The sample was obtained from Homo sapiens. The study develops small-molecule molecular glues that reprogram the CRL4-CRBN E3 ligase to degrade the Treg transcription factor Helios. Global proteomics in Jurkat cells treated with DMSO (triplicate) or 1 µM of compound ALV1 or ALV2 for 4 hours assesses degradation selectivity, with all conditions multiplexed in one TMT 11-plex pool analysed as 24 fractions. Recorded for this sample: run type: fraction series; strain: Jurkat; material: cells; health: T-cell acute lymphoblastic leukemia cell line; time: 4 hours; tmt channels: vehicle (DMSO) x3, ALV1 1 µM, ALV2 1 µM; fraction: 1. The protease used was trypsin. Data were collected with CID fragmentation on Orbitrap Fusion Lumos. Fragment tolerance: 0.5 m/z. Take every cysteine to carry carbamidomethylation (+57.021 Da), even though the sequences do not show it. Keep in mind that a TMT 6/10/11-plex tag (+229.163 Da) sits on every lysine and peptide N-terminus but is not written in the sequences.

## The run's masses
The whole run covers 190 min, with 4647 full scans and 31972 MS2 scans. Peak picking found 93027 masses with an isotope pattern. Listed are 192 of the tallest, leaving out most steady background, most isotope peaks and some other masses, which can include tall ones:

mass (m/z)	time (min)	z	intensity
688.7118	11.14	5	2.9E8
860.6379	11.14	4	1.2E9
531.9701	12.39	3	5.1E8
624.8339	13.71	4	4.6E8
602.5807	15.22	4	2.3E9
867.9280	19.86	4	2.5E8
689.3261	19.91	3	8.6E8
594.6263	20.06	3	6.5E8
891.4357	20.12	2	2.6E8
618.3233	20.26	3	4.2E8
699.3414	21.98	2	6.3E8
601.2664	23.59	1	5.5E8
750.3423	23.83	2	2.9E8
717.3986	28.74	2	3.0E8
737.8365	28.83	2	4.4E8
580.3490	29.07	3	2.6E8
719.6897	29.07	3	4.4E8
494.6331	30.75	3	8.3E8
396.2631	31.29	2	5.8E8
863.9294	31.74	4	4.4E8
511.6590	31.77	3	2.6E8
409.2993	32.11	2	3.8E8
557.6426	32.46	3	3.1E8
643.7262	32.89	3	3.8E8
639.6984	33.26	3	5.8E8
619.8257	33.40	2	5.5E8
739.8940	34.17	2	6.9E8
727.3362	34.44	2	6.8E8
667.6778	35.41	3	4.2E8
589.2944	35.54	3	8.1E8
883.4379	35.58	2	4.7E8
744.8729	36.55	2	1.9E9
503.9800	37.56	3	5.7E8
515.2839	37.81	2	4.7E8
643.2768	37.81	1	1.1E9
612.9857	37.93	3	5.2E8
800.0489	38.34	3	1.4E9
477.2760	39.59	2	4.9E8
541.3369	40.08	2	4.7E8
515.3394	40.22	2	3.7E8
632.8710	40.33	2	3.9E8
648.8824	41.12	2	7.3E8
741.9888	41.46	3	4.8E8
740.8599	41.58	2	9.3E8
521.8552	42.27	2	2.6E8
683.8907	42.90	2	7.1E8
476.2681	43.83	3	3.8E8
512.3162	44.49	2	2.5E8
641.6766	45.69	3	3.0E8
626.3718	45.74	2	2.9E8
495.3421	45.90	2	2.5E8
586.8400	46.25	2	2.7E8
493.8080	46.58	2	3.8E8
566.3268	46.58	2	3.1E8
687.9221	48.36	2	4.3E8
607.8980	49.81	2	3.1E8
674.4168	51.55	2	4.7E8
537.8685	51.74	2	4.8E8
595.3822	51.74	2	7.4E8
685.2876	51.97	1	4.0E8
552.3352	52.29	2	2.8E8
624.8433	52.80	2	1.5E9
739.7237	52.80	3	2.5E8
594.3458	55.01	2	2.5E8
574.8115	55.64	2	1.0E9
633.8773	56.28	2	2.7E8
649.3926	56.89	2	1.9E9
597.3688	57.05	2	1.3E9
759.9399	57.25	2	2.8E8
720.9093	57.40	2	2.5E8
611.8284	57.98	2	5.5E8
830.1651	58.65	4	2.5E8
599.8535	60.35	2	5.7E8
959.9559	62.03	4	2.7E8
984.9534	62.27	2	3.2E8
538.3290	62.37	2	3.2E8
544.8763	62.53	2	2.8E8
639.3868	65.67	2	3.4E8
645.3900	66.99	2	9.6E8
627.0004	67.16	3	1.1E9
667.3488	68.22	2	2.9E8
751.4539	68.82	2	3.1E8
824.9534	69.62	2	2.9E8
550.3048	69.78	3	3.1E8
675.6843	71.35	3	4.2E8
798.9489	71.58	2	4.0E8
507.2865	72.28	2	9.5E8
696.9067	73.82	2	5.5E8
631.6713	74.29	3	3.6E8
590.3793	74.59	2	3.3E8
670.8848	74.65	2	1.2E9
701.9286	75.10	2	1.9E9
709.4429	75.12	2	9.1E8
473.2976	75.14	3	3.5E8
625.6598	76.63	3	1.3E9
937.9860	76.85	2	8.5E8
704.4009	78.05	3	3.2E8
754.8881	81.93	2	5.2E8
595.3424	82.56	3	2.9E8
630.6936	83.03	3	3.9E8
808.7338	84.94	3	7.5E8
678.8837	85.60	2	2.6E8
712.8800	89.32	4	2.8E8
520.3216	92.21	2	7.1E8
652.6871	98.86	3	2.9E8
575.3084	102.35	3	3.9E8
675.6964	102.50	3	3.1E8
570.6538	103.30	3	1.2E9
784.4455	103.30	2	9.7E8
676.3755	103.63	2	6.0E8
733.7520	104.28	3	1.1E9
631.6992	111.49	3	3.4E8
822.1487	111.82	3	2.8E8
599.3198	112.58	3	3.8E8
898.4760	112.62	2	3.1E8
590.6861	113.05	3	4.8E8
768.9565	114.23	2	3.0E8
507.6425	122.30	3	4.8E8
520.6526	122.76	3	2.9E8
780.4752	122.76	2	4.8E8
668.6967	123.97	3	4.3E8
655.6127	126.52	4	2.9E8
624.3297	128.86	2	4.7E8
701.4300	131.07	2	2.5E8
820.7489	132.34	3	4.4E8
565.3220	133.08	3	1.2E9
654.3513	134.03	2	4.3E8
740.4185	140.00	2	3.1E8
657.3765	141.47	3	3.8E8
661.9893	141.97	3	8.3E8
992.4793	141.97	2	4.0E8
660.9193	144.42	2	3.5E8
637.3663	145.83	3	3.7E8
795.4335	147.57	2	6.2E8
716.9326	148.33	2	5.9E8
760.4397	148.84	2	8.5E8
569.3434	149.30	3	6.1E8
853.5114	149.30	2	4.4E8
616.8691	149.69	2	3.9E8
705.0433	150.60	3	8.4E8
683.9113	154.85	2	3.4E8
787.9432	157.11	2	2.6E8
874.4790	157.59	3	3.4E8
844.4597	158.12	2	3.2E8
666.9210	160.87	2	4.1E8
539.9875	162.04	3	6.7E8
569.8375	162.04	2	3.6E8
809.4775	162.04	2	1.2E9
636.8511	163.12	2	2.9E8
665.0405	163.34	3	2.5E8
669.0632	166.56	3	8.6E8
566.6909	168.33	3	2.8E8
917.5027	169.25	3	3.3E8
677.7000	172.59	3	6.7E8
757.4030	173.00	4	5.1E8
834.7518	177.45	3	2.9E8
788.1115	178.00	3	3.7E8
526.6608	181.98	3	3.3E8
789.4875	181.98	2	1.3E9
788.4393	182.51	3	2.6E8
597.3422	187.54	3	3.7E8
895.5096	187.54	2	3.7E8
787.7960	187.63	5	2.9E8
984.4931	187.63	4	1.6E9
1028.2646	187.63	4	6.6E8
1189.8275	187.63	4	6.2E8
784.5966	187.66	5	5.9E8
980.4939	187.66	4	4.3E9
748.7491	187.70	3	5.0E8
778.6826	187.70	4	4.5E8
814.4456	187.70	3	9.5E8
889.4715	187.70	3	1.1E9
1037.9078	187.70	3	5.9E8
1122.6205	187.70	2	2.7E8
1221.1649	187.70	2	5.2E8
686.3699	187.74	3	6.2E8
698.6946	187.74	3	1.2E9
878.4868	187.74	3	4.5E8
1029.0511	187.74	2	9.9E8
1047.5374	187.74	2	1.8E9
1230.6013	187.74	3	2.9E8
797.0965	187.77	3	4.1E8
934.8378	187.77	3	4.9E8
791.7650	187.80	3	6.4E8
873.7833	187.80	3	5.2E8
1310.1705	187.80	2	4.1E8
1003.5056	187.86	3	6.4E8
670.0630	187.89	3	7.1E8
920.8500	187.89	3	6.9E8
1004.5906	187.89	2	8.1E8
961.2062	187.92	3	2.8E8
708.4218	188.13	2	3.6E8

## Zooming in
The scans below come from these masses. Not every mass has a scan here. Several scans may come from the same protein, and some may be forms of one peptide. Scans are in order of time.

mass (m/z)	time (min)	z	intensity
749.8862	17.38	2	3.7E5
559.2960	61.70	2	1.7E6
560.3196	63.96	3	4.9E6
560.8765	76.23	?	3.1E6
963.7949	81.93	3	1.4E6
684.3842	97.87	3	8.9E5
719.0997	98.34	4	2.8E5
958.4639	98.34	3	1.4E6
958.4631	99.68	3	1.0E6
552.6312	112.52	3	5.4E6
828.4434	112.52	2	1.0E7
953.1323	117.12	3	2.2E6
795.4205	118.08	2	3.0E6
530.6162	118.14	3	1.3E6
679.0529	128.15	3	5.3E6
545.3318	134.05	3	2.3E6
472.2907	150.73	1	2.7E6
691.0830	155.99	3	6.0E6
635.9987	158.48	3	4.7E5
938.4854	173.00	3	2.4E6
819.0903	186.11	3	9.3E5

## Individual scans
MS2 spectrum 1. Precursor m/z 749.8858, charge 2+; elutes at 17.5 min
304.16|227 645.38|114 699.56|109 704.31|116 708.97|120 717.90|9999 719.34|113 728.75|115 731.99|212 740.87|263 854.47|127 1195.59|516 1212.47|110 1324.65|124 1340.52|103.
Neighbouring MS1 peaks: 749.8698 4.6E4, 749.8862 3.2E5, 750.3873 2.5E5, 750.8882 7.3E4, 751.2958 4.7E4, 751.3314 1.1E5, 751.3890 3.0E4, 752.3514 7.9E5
Leading candidate: GGGPM[Oxidation]GPGSGPNLR, probability 0.60
Source protein: Decreased expression in renal and prostate cancer protein (DERPC, P0CG12), if the peptide is right
Labelled peaks: {"645.38": "b5", "1324.65": "b13", "1195.59": "y13-17", "740.87": "prec-18(2+)"}

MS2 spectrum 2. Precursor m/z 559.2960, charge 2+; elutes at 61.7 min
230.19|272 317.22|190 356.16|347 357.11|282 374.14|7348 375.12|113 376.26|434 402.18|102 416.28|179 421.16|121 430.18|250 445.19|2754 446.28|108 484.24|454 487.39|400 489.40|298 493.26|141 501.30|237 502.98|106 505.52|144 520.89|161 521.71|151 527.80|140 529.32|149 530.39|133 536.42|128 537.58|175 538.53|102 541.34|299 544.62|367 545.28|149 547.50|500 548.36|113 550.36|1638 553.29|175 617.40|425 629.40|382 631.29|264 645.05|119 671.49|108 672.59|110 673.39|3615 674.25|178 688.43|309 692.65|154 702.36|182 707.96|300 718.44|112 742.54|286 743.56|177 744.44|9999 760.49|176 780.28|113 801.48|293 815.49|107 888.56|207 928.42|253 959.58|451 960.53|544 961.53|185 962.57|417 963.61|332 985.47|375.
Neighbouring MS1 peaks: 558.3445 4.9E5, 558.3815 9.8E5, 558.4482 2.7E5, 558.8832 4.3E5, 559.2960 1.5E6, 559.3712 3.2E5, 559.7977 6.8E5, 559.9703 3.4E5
Leading candidate: SVAWAPSGN, probability 0.99
Source protein: Probable cytosolic iron-sulfur protein assembly protein CIAO1 (CIAO1, O76071)
Labelled peaks: {"374.14": "y4", "445.19": "y5", "631.29": "y6", "801.48": "y8", "487.39": "b3", "673.39": "b4", "744.44": "b5", "928.42": "b7", "985.47": "b8", "356.16": "y4-18", "550.36": "prec-18(2+)", "375.12": "y4 iso1", "446.28": "y5 iso1", "674.25": "b4 iso1"}

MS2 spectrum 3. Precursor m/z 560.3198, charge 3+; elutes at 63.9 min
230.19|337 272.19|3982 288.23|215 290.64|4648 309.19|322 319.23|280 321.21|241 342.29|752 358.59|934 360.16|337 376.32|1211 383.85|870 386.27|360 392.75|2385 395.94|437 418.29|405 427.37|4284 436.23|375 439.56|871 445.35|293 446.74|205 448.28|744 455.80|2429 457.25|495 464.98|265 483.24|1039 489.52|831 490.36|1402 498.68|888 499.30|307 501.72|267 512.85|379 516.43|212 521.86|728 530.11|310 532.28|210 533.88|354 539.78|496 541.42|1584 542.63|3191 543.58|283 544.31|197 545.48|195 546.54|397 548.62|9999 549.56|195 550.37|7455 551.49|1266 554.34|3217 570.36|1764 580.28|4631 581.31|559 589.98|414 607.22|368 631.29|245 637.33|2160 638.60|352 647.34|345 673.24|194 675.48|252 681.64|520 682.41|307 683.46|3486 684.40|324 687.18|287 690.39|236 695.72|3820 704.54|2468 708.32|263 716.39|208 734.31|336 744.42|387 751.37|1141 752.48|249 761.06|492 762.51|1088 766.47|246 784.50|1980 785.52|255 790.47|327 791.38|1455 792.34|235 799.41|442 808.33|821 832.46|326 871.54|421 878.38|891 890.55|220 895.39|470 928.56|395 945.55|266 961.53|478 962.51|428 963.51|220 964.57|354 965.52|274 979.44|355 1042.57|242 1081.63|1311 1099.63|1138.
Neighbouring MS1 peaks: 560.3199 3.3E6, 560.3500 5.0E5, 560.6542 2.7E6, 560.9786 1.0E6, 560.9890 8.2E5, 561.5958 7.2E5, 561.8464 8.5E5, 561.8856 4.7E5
Leading candidate: AGVLLTSGNGPPNPR, probability 0.99
Source protein: Decreased expression in renal and prostate cancer protein (DERPC, P0CG12)
Labelled peaks: {"272.19": "y2", "386.27": "y3", "483.24": "y4", "580.28": "y5", "290.64": "y5(2+)", "637.33": "y6", "751.37": "y7", "376.32": "y7(2+)", "808.33": "y8", "895.39": "y9", "448.28": "y9(2+)", "498.68": "y10(2+)", "457.25": "b3", "570.36": "b4", "683.46": "b5", "784.50": "b6", "392.75": "b6(2+)", "871.54": "b7", "928.56": "b8", "1042.57": "b9", "1099.63": "b10", "550.37": "b10(2+)", "704.54": "b13(2+)", "791.38": "y8-17", "878.38": "y9-17", "766.47": "b6-18", "427.37": "b7-18(2+)", "455.80": "b8-18(2+)", "1081.63": "b10-18", "541.42": "b10-18(2+)", "695.72": "b13-18(2+)", "554.34": "prec-18(3+)", "581.31": "y5 iso1", "684.40": "b5 iso1", "752.48": "y7 iso1", "785.52": "b6 iso1", "792.34": "y8-17 iso1"}

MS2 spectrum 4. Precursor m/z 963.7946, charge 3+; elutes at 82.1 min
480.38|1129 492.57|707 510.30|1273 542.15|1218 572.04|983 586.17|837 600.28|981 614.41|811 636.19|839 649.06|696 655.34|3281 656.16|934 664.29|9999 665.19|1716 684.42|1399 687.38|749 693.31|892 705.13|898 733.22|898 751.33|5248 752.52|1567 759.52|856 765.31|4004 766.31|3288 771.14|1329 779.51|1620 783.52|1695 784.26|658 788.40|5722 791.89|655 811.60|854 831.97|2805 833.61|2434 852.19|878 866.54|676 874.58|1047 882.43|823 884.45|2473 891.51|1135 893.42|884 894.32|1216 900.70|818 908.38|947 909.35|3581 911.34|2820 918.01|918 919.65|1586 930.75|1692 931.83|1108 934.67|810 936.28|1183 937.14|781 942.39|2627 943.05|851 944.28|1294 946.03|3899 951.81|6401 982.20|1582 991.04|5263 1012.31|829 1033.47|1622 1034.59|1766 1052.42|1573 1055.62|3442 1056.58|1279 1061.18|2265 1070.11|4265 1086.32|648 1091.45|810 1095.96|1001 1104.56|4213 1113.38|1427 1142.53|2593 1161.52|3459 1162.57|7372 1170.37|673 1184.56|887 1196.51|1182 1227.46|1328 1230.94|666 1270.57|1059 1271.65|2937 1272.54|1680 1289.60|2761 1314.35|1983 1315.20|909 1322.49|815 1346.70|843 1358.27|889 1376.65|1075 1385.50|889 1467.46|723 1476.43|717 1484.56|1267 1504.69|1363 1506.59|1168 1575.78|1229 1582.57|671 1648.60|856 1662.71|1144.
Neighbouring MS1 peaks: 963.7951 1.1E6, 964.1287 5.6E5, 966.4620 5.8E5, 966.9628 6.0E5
Leading candidate: AAGLLGANSASFSQASGNM[Oxidation]GTSPSSM[Oxidation]AR, probability 0.99
Source protein: Decreased expression in renal and prostate cancer protein (DERPC, P0CG12)
Labelled peaks: {"664.29": "y6", "751.33": "y7", "909.35": "y9", "1170.37": "y11", "1227.46": "y12", "614.41": "y12(2+)", "1385.50": "y14", "693.31": "y14(2+)", "874.58": "y17(2+)", "918.01": "y18(2+)", "1230.94": "y25(2+)", "655.34": "b5", "783.52": "b7", "1055.62": "b10", "1142.53": "b11", "1289.60": "b12", "1376.65": "b13", "1504.69": "b14", "1575.78": "b15", "788.40": "b15(2+)", "1662.71": "b16", "831.97": "b16(2+)", "991.04": "b19(2+)", "1070.11": "b21(2+)", "1113.38": "b22(2+)", "1322.49": "b26(2+)", "1358.27": "b27(2+)", "733.22": "y7-18", "1582.57": "y16-18", "791.89": "y16-18(2+)", "1271.65": "b12-18", "779.51": "b15-18(2+)", "1104.56": "b22-18(2+)", "1196.51": "b24-18(2+)", "684.42": "a6 or y14-18(2+)", "656.16": "b5 iso1", "665.19": "y6 iso1", "752.52": "y7 iso1", "1056.58": "b10 iso1", "1272.54": "b12-18 iso1"}

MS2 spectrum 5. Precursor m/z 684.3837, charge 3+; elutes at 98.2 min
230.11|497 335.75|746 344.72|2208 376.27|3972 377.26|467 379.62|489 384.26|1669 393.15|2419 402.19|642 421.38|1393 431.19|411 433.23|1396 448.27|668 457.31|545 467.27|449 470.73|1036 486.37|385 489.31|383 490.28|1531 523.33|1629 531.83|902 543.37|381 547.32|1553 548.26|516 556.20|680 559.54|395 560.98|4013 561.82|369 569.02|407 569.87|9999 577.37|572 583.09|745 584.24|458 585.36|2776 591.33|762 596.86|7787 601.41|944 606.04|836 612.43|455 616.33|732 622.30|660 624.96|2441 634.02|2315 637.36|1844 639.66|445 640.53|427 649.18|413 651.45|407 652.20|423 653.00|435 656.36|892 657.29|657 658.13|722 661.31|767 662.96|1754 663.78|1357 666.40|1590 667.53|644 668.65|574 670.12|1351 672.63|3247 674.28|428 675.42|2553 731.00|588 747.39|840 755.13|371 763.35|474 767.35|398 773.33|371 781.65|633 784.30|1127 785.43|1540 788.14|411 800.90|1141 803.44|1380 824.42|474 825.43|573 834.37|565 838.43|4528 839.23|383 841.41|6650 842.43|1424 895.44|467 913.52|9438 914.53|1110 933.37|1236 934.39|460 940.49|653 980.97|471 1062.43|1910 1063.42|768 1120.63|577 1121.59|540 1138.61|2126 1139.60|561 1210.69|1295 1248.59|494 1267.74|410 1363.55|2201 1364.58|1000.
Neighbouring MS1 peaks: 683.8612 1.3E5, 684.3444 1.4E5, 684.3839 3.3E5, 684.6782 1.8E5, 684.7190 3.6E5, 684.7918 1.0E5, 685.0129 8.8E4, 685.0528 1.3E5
Leading candidate: NLQVTQPTVGM[Oxidation]NFK, probability 0.99
Source protein: Small ribosomal subunit protein eS17 (RPS17, P08708)
Labelled peaks: {"376.27": "y1", "523.33": "y2", "637.36": "y3", "784.30": "y4", "841.41": "y5", "421.38": "y5(2+)", "940.49": "y6", "470.73": "y6(2+)", "1138.61": "y8", "569.87": "y8(2+)", "634.02": "y9(2+)", "457.31": "b2", "585.36": "b3", "785.43": "b5", "913.52": "b6", "1210.69": "b9", "606.04": "b9(2+)", "1267.74": "b10", "838.43": "b13(2+)", "824.42": "y5-17", "1120.63": "y8-18", "560.98": "y8-18(2+)", "624.96": "y9-18(2+)", "675.42": "y10-18(2+)", "666.40": "b4-18", "547.32": "b8-18(2+)", "596.86": "b9-18(2+)", "377.26": "y1 iso1", "667.53": "b4-18 iso1", "842.43": "y5 iso1", "914.53": "b6 iso1", "1139.60": "y8 iso1"}

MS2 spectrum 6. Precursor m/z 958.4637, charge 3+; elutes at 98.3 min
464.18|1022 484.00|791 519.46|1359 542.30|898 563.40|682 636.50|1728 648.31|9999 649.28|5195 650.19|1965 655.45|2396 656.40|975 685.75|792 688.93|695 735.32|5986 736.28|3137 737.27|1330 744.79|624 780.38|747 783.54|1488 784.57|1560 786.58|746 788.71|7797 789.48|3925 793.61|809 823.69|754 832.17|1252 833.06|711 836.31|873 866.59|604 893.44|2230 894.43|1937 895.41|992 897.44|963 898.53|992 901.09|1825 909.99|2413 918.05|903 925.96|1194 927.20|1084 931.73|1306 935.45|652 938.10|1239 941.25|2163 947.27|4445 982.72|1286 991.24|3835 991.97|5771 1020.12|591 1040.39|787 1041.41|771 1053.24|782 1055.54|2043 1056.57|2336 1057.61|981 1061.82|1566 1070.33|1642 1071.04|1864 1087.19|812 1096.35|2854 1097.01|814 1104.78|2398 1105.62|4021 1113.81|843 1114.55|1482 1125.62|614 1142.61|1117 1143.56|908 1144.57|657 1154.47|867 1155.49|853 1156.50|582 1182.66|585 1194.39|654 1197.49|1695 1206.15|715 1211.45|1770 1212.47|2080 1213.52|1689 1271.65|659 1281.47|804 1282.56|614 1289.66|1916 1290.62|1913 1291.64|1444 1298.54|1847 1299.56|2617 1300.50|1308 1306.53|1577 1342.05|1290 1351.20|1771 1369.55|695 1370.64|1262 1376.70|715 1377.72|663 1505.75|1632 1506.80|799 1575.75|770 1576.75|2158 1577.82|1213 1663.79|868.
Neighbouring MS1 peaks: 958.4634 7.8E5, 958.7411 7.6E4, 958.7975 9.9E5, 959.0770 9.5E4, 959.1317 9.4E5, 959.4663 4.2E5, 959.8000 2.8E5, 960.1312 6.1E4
Compared with scan 4, this peptide measures about 15.99 Da lighter. Recurring here: scan 4's b12, b13, b15, b15(2+), b16(2+), b19(2+), b21(2+) and b22(2+). Shifted by that mass: scan 4's y6 to 648.31, y7 to 735.32, y9 to 893.44, y11 to 1154.47, y12 to 1211.45.
Leading candidate: AAGLLGANSASFSQASGNM[Oxidation]GTSPSSMAR, probability 0.99
Source protein: Decreased expression in renal and prostate cancer protein (DERPC, P0CG12)
Labelled peaks: {"464.18": "y4", "648.31": "y6", "735.32": "y7", "836.31": "y8", "893.44": "y9", "1040.39": "y10", "1154.47": "y11", "1211.45": "y12", "1298.54": "y13", "1369.55": "y14", "685.75": "y14(2+)", "866.59": "y17(2+)", "909.99": "y18(2+)", "542.30": "b4", "655.45": "b5", "783.54": "b7", "897.44": "b8", "1055.54": "b10", "1142.61": "b11", "1289.66": "b12", "1376.70": "b13", "1575.75": "b15", "788.71": "b15(2+)", "832.17": "b16(2+)", "991.24": "b19(2+)", "1070.33": "b21(2+)", "1113.81": "b22(2+)", "1194.39": "y12-17", "1281.47": "y13-17", "1125.62": "b11-17", "1271.65": "b12-18", "649.28": "y6 iso1", "656.40": "b5 iso1", "736.28": "y7 iso1", "1143.56": "b11 iso1", "1282.56": "y13-17 iso1", "1290.62": "b12 iso1", "1377.72": "b13 iso1"}

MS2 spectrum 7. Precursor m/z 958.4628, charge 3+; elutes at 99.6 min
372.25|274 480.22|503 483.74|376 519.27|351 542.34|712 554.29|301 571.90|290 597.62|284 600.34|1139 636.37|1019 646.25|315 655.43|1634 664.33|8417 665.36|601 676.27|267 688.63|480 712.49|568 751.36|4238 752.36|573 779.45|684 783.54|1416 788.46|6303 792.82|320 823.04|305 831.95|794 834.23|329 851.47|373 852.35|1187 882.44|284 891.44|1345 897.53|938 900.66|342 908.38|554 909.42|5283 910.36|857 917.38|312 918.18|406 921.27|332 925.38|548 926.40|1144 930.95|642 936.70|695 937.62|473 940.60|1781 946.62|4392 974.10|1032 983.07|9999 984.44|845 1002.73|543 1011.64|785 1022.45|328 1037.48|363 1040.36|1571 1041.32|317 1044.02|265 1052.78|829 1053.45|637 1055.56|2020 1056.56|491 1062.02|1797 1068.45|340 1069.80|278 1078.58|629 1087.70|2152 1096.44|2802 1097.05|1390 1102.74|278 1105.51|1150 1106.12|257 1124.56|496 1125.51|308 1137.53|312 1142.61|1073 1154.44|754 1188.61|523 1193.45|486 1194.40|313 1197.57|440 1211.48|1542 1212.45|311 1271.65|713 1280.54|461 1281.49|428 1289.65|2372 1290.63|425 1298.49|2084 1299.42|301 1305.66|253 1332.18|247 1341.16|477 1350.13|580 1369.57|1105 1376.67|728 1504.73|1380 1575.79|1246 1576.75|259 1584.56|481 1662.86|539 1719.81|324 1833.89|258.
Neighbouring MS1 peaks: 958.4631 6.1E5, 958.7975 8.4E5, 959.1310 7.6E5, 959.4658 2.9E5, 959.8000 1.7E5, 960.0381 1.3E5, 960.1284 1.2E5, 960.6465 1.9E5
Same precursor as scan 6. A modification may sit on another residue here, which would move the fragments between the two sites. Recurring here: scan 6's b15, b15(2+), b16(2+), y10, y11, y12, y13 and y14.
Leading candidate: AAGLLGANSASFSQASGNMGTSPSSM[Oxidation]AR, probability 0.99
Source protein: Decreased expression in renal and prostate cancer protein (DERPC, P0CG12)
Labelled peaks: {"480.22": "y4", "664.33": "y6", "751.36": "y7", "852.35": "y8", "909.42": "y9", "1040.36": "y10", "1154.44": "y11", "1211.48": "y12", "1298.49": "y13", "1369.57": "y14", "1584.56": "y16", "792.82": "y16(2+)", "372.25": "b2", "542.34": "b4", "655.43": "b5", "712.49": "b6", "783.54": "b7", "897.53": "b8", "984.44": "b9", "1055.56": "b10", "1142.61": "b11", "1289.65": "b12", "1376.67": "b13", "1504.73": "b14", "1575.79": "b15", "788.46": "b15(2+)", "1662.86": "b16", "831.95": "b16(2+)", "1719.81": "b17", "1833.89": "b18", "983.07": "b19(2+)", "1011.64": "b20(2+)", "1062.02": "b21(2+)", "1105.51": "b22(2+)", "1197.57": "b24(2+)", "1350.13": "b27(2+)", "646.25": "y6-18", "891.44": "y9-18", "1022.45": "y10-18", "1193.45": "y12-18", "1280.54": "y13-18", "1124.56": "b11-18", "1271.65": "b12-18", "908.38": "b18-18(2+)", "974.10": "b19-18(2+)", "1096.44": "b22-18(2+)", "665.36": "y6 iso1", "752.36": "y7 iso1", "910.36": "y9 iso1", "1041.32": "y10 iso1", "1056.56": "b10 iso1", "1194.40": "y12-18 iso1", "1212.45": "y12 iso1", "1290.63": "b12 iso1", "1299.42": "y13 iso1", "1576.75": "b15 iso1"}

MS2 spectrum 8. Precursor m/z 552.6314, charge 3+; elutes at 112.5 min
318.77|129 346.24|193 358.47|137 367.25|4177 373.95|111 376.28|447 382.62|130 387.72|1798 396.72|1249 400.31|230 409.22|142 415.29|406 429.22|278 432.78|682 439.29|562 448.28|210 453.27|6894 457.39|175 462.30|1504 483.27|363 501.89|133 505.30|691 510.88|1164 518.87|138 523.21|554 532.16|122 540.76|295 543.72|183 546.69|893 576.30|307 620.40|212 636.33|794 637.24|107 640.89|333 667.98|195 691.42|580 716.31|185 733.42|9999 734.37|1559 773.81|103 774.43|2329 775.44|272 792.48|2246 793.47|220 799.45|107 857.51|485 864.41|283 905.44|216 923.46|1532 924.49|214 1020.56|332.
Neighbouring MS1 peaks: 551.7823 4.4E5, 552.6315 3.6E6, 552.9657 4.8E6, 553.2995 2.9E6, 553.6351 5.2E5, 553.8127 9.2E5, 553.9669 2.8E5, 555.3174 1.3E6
Leading candidate: QVYATMPINSFR, probability 0.99
Source protein: Zinc finger protein 148 (ZNF148, Q9UQR1)
Labelled peaks: {"523.21": "y4", "636.33": "y5", "733.42": "y6", "367.25": "y6(2+)", "864.41": "y7", "432.78": "y7(2+)", "483.27": "y8(2+)", "620.40": "b3", "691.42": "b4", "792.48": "b5", "396.72": "b5(2+)", "923.46": "b6", "462.30": "b6(2+)", "1020.56": "b7", "510.88": "b7(2+)", "505.30": "y4-18", "640.89": "y11-18(2+)", "439.29": "b2-18", "774.43": "b5-18", "905.44": "b6-18", "453.27": "b6-18(2+)", "429.22": "a2", "546.69": "prec-18(3+)", "637.24": "y5 iso1", "734.37": "y6 iso1", "793.47": "b5 iso1", "924.49": "b6 iso1"}

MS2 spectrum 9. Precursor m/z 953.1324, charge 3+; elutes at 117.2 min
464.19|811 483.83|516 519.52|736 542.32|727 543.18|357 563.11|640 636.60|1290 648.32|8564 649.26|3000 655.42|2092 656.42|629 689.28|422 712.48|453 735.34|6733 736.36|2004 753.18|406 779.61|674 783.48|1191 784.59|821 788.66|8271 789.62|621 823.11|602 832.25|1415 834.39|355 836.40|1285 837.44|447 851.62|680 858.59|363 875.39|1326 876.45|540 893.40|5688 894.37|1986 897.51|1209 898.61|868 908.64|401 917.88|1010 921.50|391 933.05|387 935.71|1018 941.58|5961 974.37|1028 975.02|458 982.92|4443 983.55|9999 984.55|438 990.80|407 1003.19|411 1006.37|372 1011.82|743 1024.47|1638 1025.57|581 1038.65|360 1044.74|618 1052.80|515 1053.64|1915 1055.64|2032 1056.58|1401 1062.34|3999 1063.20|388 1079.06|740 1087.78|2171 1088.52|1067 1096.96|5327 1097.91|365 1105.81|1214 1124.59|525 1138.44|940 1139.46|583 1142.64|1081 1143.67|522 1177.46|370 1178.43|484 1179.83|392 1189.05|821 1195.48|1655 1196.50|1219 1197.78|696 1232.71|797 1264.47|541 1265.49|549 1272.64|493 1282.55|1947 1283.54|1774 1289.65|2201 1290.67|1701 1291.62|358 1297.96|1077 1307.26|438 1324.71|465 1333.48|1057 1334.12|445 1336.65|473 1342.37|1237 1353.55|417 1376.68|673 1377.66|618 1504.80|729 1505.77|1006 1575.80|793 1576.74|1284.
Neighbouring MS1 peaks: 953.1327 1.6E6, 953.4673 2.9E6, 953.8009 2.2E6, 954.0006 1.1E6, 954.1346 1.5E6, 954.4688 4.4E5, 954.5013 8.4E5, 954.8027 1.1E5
Relative to scan 7, this peptide measures about 15.99 Da lighter. The peaks in common include that scan's b13, b14, b15, b15(2+), b16(2+), b19(2+), b21(2+) and b22(2+). Moved by the same mass, divided by the ion's charge: that scan's b27(2+) to 1342.37, y4 to 464.19, y6 to 648.32, y7 to 735.34, y8 to 836.40.
Leading candidate: AAGLLGANSASFSQASGNMGTSPSSMAR, probability 0.99
Source protein: Decreased expression in renal and prostate cancer protein (DERPC, P0CG12)
Labelled peaks: {"464.19": "y4", "648.32": "y6", "735.34": "y7", "836.40": "y8", "893.40": "y9", "1024.47": "y10", "1138.44": "y11", "1195.48": "y12", "1282.55": "y13", "1353.55": "y14", "858.59": "y17(2+)", "542.32": "b4", "655.42": "b5", "712.48": "b6", "783.48": "b7", "897.51": "b8", "1055.64": "b10", "1142.64": "b11", "1289.65": "b12", "1376.68": "b13", "1504.80": "b14", "1575.80": "b15", "788.66": "b15(2+)", "832.25": "b16(2+)", "917.88": "b18(2+)", "982.92": "b19(2+)", "1062.34": "b21(2+)", "1105.81": "b22(2+)", "1342.37": "b27(2+)", "875.39": "y9-18", "1177.46": "y12-18", "1265.49": "y13-17", "1124.59": "b11-18", "1272.64": "b12-17", "649.26": "y6 iso1", "656.42": "b5 iso1", "736.36": "y7 iso1", "837.44": "y8 iso1", "894.37": "y9 iso1", "898.61": "b8 iso1", "1025.57": "y10 iso1", "1056.58": "b10 iso1", "1139.46": "y11 iso1", "1143.67": "b11 iso1", "1196.50": "y12 iso1", "1283.54": "y13 iso1", "1290.67": "b12 iso1", "1377.66": "b13 iso1"}

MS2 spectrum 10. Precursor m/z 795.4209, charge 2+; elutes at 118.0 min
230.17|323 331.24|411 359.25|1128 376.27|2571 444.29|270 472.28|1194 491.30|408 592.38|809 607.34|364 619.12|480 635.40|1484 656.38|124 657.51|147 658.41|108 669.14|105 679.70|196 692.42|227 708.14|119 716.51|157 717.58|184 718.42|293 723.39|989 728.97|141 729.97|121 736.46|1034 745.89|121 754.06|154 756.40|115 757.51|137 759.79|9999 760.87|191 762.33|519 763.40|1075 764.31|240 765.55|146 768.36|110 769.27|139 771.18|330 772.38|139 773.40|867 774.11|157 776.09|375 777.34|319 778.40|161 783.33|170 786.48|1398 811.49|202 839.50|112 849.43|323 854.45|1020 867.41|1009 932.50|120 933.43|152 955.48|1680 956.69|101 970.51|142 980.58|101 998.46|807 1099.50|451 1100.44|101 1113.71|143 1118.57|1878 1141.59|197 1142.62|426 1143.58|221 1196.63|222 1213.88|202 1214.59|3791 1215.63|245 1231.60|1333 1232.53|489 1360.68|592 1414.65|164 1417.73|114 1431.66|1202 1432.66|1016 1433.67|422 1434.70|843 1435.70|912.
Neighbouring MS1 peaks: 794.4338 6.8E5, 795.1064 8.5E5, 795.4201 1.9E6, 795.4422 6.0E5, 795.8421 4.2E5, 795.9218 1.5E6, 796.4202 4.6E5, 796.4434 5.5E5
Leading candidate: ELYTMMTDK, probability 0.99
Source protein: Ubiquitin carboxyl-terminal hydrolase 8 (USP8, P40818)
Labelled peaks: {"376.27": "y1", "491.30": "y2", "592.38": "y3", "723.39": "y4", "854.45": "y5", "955.48": "y6", "1118.57": "y7", "1231.60": "y8", "359.25": "b1", "472.28": "b2", "635.40": "b3", "736.46": "b4", "867.41": "b5", "998.46": "b6", "1099.50": "b7", "1214.59": "b8", "718.42": "b4-18", "849.43": "b5-18", "1196.63": "b8-18", "331.24": "a1", "444.29": "a2", "607.34": "a3", "786.48": "prec-18(2+)", "1215.63": "b8 iso1", "1232.53": "y8 iso1"}

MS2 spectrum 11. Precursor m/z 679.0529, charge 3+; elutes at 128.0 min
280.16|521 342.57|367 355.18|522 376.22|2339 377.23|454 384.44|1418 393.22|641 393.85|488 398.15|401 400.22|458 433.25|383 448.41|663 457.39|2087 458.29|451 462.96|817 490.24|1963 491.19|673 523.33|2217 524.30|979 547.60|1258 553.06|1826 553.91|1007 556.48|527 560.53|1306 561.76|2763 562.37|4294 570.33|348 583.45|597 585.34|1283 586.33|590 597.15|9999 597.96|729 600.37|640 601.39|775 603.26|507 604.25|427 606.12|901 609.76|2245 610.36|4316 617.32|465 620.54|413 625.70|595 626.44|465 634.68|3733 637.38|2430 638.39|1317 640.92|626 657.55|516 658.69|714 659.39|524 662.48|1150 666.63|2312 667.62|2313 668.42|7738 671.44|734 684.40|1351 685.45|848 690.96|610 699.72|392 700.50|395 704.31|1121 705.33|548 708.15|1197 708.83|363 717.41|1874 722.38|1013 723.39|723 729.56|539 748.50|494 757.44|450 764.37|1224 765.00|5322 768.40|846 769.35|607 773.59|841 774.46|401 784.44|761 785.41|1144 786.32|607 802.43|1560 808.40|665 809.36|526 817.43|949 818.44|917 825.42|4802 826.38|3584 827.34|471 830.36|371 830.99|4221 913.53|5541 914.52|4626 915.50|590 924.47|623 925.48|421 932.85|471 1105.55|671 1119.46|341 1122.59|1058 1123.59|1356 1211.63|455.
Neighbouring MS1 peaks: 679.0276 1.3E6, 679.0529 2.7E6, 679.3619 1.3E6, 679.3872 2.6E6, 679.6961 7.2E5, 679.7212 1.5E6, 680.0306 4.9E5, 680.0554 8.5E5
Compared with scan 5, the neutral mass is about 15.99 Da lighter. Recurring here: scan 5's b3, b5, b6, b9(2+), y1, y2 and y3. Shifted by that mass, divided by the ion's charge: that scan's y4 to 768.40, y5 to 825.42, y6 to 924.47, y6(2+) to 462.96, y8 to 1122.59.
Leading candidate: NLQVTQPTVGMNFK, probability 0.99
Source protein: Small ribosomal subunit protein eS17 (RPS17, P08708)
Labelled peaks: {"376.22": "y1", "523.33": "y2", "637.38": "y3", "768.40": "y4", "825.42": "y5", "924.47": "y6", "462.96": "y6(2+)", "1122.59": "y8", "561.76": "y8(2+)", "585.34": "b3", "684.40": "b4", "785.41": "b5", "913.53": "b6", "606.12": "b9(2+)", "634.68": "b10(2+)", "808.40": "y5-17", "597.15": "b9-18(2+)", "457.39": "b2 or b6(2+)", "377.23": "y1 iso1", "524.30": "y2 iso1", "586.33": "b3 iso1", "638.39": "y3 iso1", "786.32": "b5 iso1", "925.48": "y6 iso1"}

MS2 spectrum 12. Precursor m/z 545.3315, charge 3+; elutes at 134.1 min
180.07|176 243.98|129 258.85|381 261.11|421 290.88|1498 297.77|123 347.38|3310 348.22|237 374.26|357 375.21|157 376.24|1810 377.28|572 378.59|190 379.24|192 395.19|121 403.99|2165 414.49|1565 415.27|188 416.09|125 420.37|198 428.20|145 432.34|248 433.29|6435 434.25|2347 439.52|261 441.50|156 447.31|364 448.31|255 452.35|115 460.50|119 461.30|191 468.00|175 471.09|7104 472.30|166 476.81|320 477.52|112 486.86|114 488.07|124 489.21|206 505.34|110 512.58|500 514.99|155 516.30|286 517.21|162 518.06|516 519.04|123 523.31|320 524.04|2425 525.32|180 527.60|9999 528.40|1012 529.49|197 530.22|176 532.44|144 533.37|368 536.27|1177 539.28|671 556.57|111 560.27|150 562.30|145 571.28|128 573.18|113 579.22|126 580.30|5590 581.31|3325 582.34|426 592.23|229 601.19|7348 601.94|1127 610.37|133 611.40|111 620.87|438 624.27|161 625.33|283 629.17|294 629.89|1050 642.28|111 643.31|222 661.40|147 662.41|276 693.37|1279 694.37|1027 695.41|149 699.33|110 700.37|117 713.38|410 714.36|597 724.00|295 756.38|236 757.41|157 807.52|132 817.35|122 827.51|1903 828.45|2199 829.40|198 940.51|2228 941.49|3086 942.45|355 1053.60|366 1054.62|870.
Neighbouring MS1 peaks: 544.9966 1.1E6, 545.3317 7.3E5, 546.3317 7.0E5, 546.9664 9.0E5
Leading candidate: LLDQGALLM[Oxidation]GK at M+1, probability 0.90; else IAGQDLRAGFK, probability 0.05
Different peptides fit this precursor.
Source protein: Glutamyl-tRNA(Gln) amidotransferase subunit A, mitochondrial (QRSL1, Q9H0R6)
Labelled peaks, taking the likeliest candidate: {"376.24": "y1", "433.29": "y2", "580.30": "y3", "290.88": "y3(2+)", "693.37": "y4", "347.38": "y4(2+)", "403.99": "y5(2+)", "756.38": "b5", "827.51": "b6", "414.49": "b6(2+)", "940.51": "b7", "471.09": "b7(2+)", "1053.60": "b8", "527.60": "b8(2+)", "601.19": "b9(2+)", "377.28": "y1 iso1", "434.25": "y2 iso1"}

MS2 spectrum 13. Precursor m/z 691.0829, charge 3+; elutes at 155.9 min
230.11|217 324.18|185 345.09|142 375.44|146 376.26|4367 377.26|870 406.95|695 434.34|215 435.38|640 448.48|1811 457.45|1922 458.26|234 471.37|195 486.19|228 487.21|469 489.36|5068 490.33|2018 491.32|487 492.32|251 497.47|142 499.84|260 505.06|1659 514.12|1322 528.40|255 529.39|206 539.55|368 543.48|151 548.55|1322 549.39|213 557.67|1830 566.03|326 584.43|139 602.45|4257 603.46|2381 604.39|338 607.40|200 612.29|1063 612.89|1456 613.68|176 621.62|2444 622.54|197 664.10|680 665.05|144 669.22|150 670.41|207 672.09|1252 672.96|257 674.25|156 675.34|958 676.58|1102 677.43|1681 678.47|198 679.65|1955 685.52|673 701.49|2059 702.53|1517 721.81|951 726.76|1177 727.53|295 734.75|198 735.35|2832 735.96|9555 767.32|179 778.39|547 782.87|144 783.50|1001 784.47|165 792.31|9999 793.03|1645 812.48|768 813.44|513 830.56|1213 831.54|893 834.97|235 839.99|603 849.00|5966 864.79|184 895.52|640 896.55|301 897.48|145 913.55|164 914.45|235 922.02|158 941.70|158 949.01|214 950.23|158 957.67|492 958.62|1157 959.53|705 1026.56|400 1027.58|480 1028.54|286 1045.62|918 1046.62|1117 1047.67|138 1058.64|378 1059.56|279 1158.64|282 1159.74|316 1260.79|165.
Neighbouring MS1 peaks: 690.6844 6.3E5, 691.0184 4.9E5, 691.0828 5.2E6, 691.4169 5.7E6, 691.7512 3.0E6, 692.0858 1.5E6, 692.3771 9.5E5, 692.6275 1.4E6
Leading candidate: NLAFHTLSQEVLLK, probability 0.99
Source protein: Armadillo-like helical domain-containing protein 3 (ARMH3, Q5T2E6)
Labelled peaks: {"376.26": "y1", "489.36": "y2", "602.45": "y3", "701.49": "y4", "830.56": "y5", "958.62": "y6", "1045.62": "y7", "1158.64": "y8", "528.40": "b3", "675.34": "b4", "812.48": "b5", "457.45": "b6(2+)", "1026.56": "b7", "557.67": "b8(2+)", "735.35": "b11(2+)", "792.31": "b12(2+)", "895.52": "b6-18", "548.55": "b8-18(2+)", "612.29": "b9-18(2+)", "621.62": "b9(2+) or y9-18(2+)", "377.26": "y1 iso1", "490.33": "y2 iso1", "813.44": "b5 iso1", "959.53": "y6 iso1"}

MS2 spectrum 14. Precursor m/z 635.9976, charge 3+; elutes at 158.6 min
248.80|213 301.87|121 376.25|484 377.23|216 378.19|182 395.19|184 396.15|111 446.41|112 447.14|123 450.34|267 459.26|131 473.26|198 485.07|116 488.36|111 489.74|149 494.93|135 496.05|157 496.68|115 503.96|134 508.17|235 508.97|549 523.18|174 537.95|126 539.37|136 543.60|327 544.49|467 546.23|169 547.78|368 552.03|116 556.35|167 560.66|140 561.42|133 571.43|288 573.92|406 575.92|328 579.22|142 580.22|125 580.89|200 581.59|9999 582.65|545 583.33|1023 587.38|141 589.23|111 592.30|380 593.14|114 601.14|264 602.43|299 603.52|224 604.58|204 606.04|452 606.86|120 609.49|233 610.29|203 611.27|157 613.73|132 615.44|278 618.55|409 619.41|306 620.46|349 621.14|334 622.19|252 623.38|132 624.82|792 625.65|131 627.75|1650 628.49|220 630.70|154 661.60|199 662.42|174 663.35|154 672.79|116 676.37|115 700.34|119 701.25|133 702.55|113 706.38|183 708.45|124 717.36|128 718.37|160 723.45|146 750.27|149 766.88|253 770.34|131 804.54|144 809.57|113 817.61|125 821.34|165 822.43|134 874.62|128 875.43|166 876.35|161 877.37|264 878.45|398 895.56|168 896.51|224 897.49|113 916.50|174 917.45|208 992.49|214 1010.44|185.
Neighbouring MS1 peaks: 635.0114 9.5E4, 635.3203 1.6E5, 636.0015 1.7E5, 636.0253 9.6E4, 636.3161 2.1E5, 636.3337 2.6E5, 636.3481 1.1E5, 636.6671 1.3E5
Leading candidate: no peptide assigned

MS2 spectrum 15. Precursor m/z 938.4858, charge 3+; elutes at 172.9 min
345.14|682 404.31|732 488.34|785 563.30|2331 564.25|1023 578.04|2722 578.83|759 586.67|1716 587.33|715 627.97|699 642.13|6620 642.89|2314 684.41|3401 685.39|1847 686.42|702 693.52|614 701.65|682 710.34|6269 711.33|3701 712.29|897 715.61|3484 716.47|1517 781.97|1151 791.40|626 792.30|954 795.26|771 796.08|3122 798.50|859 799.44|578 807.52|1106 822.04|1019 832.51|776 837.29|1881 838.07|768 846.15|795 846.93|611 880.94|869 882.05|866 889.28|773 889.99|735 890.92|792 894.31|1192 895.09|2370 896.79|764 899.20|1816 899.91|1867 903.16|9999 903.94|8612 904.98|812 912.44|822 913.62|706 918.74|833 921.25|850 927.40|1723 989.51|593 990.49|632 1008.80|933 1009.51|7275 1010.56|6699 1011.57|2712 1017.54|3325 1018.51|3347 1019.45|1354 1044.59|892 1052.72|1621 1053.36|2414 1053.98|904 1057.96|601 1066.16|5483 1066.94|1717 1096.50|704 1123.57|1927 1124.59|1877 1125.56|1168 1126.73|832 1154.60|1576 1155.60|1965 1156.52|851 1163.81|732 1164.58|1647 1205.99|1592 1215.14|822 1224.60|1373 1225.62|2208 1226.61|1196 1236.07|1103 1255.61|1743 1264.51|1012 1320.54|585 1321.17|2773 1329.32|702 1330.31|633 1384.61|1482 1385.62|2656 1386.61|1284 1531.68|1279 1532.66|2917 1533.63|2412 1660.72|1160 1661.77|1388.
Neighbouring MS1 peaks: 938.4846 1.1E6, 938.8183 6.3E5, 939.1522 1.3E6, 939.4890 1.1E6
Leading candidate: DAFFPPLHQFCTNPNNPVTVIR, probability 0.99
Source protein: Lysine-specific demethylase 6A (KDM6A, O15550)
Labelled peaks: {"488.34": "y4", "587.33": "y5", "684.41": "y6", "798.50": "y7", "912.44": "y8", "1009.51": "y9", "1123.57": "y10", "1224.60": "y11", "1384.61": "y12", "1531.68": "y13", "899.20": "y15(2+)", "1052.72": "y18(2+)", "345.14": "b1", "563.30": "b3", "710.34": "b4", "807.52": "b5", "1017.54": "b7", "1154.60": "b8", "578.04": "b8(2+)", "642.13": "b9(2+)", "715.61": "b10(2+)", "795.26": "b11(2+)", "846.15": "b12(2+)", "903.16": "b13(2+)", "1008.80": "b15(2+)", "1163.81": "b18(2+)", "889.99": "y15-18(2+)", "989.51": "a7", "564.25": "b3 iso1", "685.39": "y6 iso1", "711.33": "b4 iso1"}

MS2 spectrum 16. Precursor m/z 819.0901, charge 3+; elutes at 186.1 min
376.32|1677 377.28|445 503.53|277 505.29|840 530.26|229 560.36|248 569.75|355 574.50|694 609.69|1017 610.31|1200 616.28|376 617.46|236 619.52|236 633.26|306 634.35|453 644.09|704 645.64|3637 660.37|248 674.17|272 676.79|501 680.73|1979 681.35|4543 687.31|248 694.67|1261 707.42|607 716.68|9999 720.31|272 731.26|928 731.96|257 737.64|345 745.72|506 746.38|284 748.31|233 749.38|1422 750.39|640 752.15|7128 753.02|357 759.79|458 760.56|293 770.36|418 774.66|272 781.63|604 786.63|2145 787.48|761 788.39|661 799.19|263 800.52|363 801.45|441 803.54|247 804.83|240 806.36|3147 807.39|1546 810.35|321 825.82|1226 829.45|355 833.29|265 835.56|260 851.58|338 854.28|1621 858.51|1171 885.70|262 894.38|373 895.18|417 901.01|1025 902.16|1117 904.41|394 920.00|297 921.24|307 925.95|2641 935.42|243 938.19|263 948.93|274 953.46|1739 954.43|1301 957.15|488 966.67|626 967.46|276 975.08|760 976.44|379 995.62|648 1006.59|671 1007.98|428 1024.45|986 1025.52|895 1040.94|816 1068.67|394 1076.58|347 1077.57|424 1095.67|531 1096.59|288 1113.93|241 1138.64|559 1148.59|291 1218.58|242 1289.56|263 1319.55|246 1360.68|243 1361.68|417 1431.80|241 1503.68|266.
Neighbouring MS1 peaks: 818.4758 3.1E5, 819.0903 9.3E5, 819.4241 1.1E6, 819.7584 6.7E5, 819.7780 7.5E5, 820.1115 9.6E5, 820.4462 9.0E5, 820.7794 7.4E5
Leading candidate: SCGVSLATAAAAAAAFGDEEK, probability 0.99
Source protein: Lysine-specific demethylase 6A (KDM6A, O15550)
Labelled peaks: {"376.32": "y1", "505.29": "y2", "634.35": "y3", "749.38": "y4", "806.36": "y5", "953.46": "y6", "1024.45": "y7", "1095.67": "y8", "633.26": "b4", "720.31": "b5", "904.41": "b7", "1076.58": "b9", "1218.58": "b11", "609.69": "b11(2+)", "1289.56": "b12", "645.64": "b12(2+)", "1360.68": "b13", "681.35": "b13(2+)", "1431.80": "b14", "716.68": "b14(2+)", "752.15": "b15(2+)", "825.82": "b16(2+)", "854.28": "b17(2+)", "1040.94": "b20(2+)", "731.26": "y4-18", "935.42": "y6-18", "1148.59": "y9-18", "377.28": "y1 iso1", "750.39": "y4 iso1", "807.39": "y5 iso1", "954.43": "y6 iso1", "1096.59": "y8 iso1"}

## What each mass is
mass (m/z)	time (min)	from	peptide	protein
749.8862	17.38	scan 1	GGGPM[Oxidation]GPGSGPNLR (uncertain)	DERPC, if the peptide is right
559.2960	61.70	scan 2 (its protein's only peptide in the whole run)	SVAWAPSGN	CIAO1 (rests on one peptide)
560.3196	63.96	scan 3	AGVLLTSGNGPPNPR	DERPC
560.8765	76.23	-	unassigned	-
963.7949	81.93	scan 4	AAGLLGANSASFSQASGNM[Oxidation]GTSPSSM[Oxidation]AR	DERPC
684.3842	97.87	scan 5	NLQVTQPTVGM[Oxidation]NFK	RPS17
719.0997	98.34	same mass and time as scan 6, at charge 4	AAGLLGANSASFSQASGNM[Oxidation]GTSPSSMAR	DERPC
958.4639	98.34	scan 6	AAGLLGANSASFSQASGNM[Oxidation]GTSPSSMAR	DERPC
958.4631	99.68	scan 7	AAGLLGANSASFSQASGNMGTSPSSM[Oxidation]AR	DERPC
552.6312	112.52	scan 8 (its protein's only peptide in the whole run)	QVYATMPINSFR	ZNF148 (rests on one peptide)
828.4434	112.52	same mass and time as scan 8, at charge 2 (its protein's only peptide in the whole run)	QVYATMPINSFR	ZNF148 (rests on one peptide)
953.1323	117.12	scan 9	AAGLLGANSASFSQASGNMGTSPSSMAR	DERPC
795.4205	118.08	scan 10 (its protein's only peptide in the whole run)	ELYTMMTDK	USP8 (rests on one peptide)
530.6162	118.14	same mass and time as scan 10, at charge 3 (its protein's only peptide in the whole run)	ELYTMMTDK	USP8 (rests on one peptide)
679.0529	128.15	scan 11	NLQVTQPTVGMNFK	RPS17
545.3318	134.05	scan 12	LLDQGALLM[Oxidation]GK at M+1	QRSL1
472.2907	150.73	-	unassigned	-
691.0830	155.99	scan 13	NLAFHTLSQEVLLK	ARMH3
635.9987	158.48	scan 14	unassigned	-
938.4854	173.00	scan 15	DAFFPPLHQFCTNPNNPVTVIR	KDM6A
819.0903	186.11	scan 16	SCGVSLATAAAAAAAFGDEEK	KDM6A

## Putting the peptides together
- Scans 3, 4, 6, 7 and 9: 2 peptides of Decreased expression in renal and prostate cancer protein (DERPC, P0CG12). These scans cover residues 187-201 and 281-308 of its 524 residues. Scan 1 may belong here too.
- Scans 15 and 16: 2 peptides of Lysine-specific demethylase 6A (KDM6A, O15550). These scans cover residues 3-23 and 950-971 of its 1401 residues.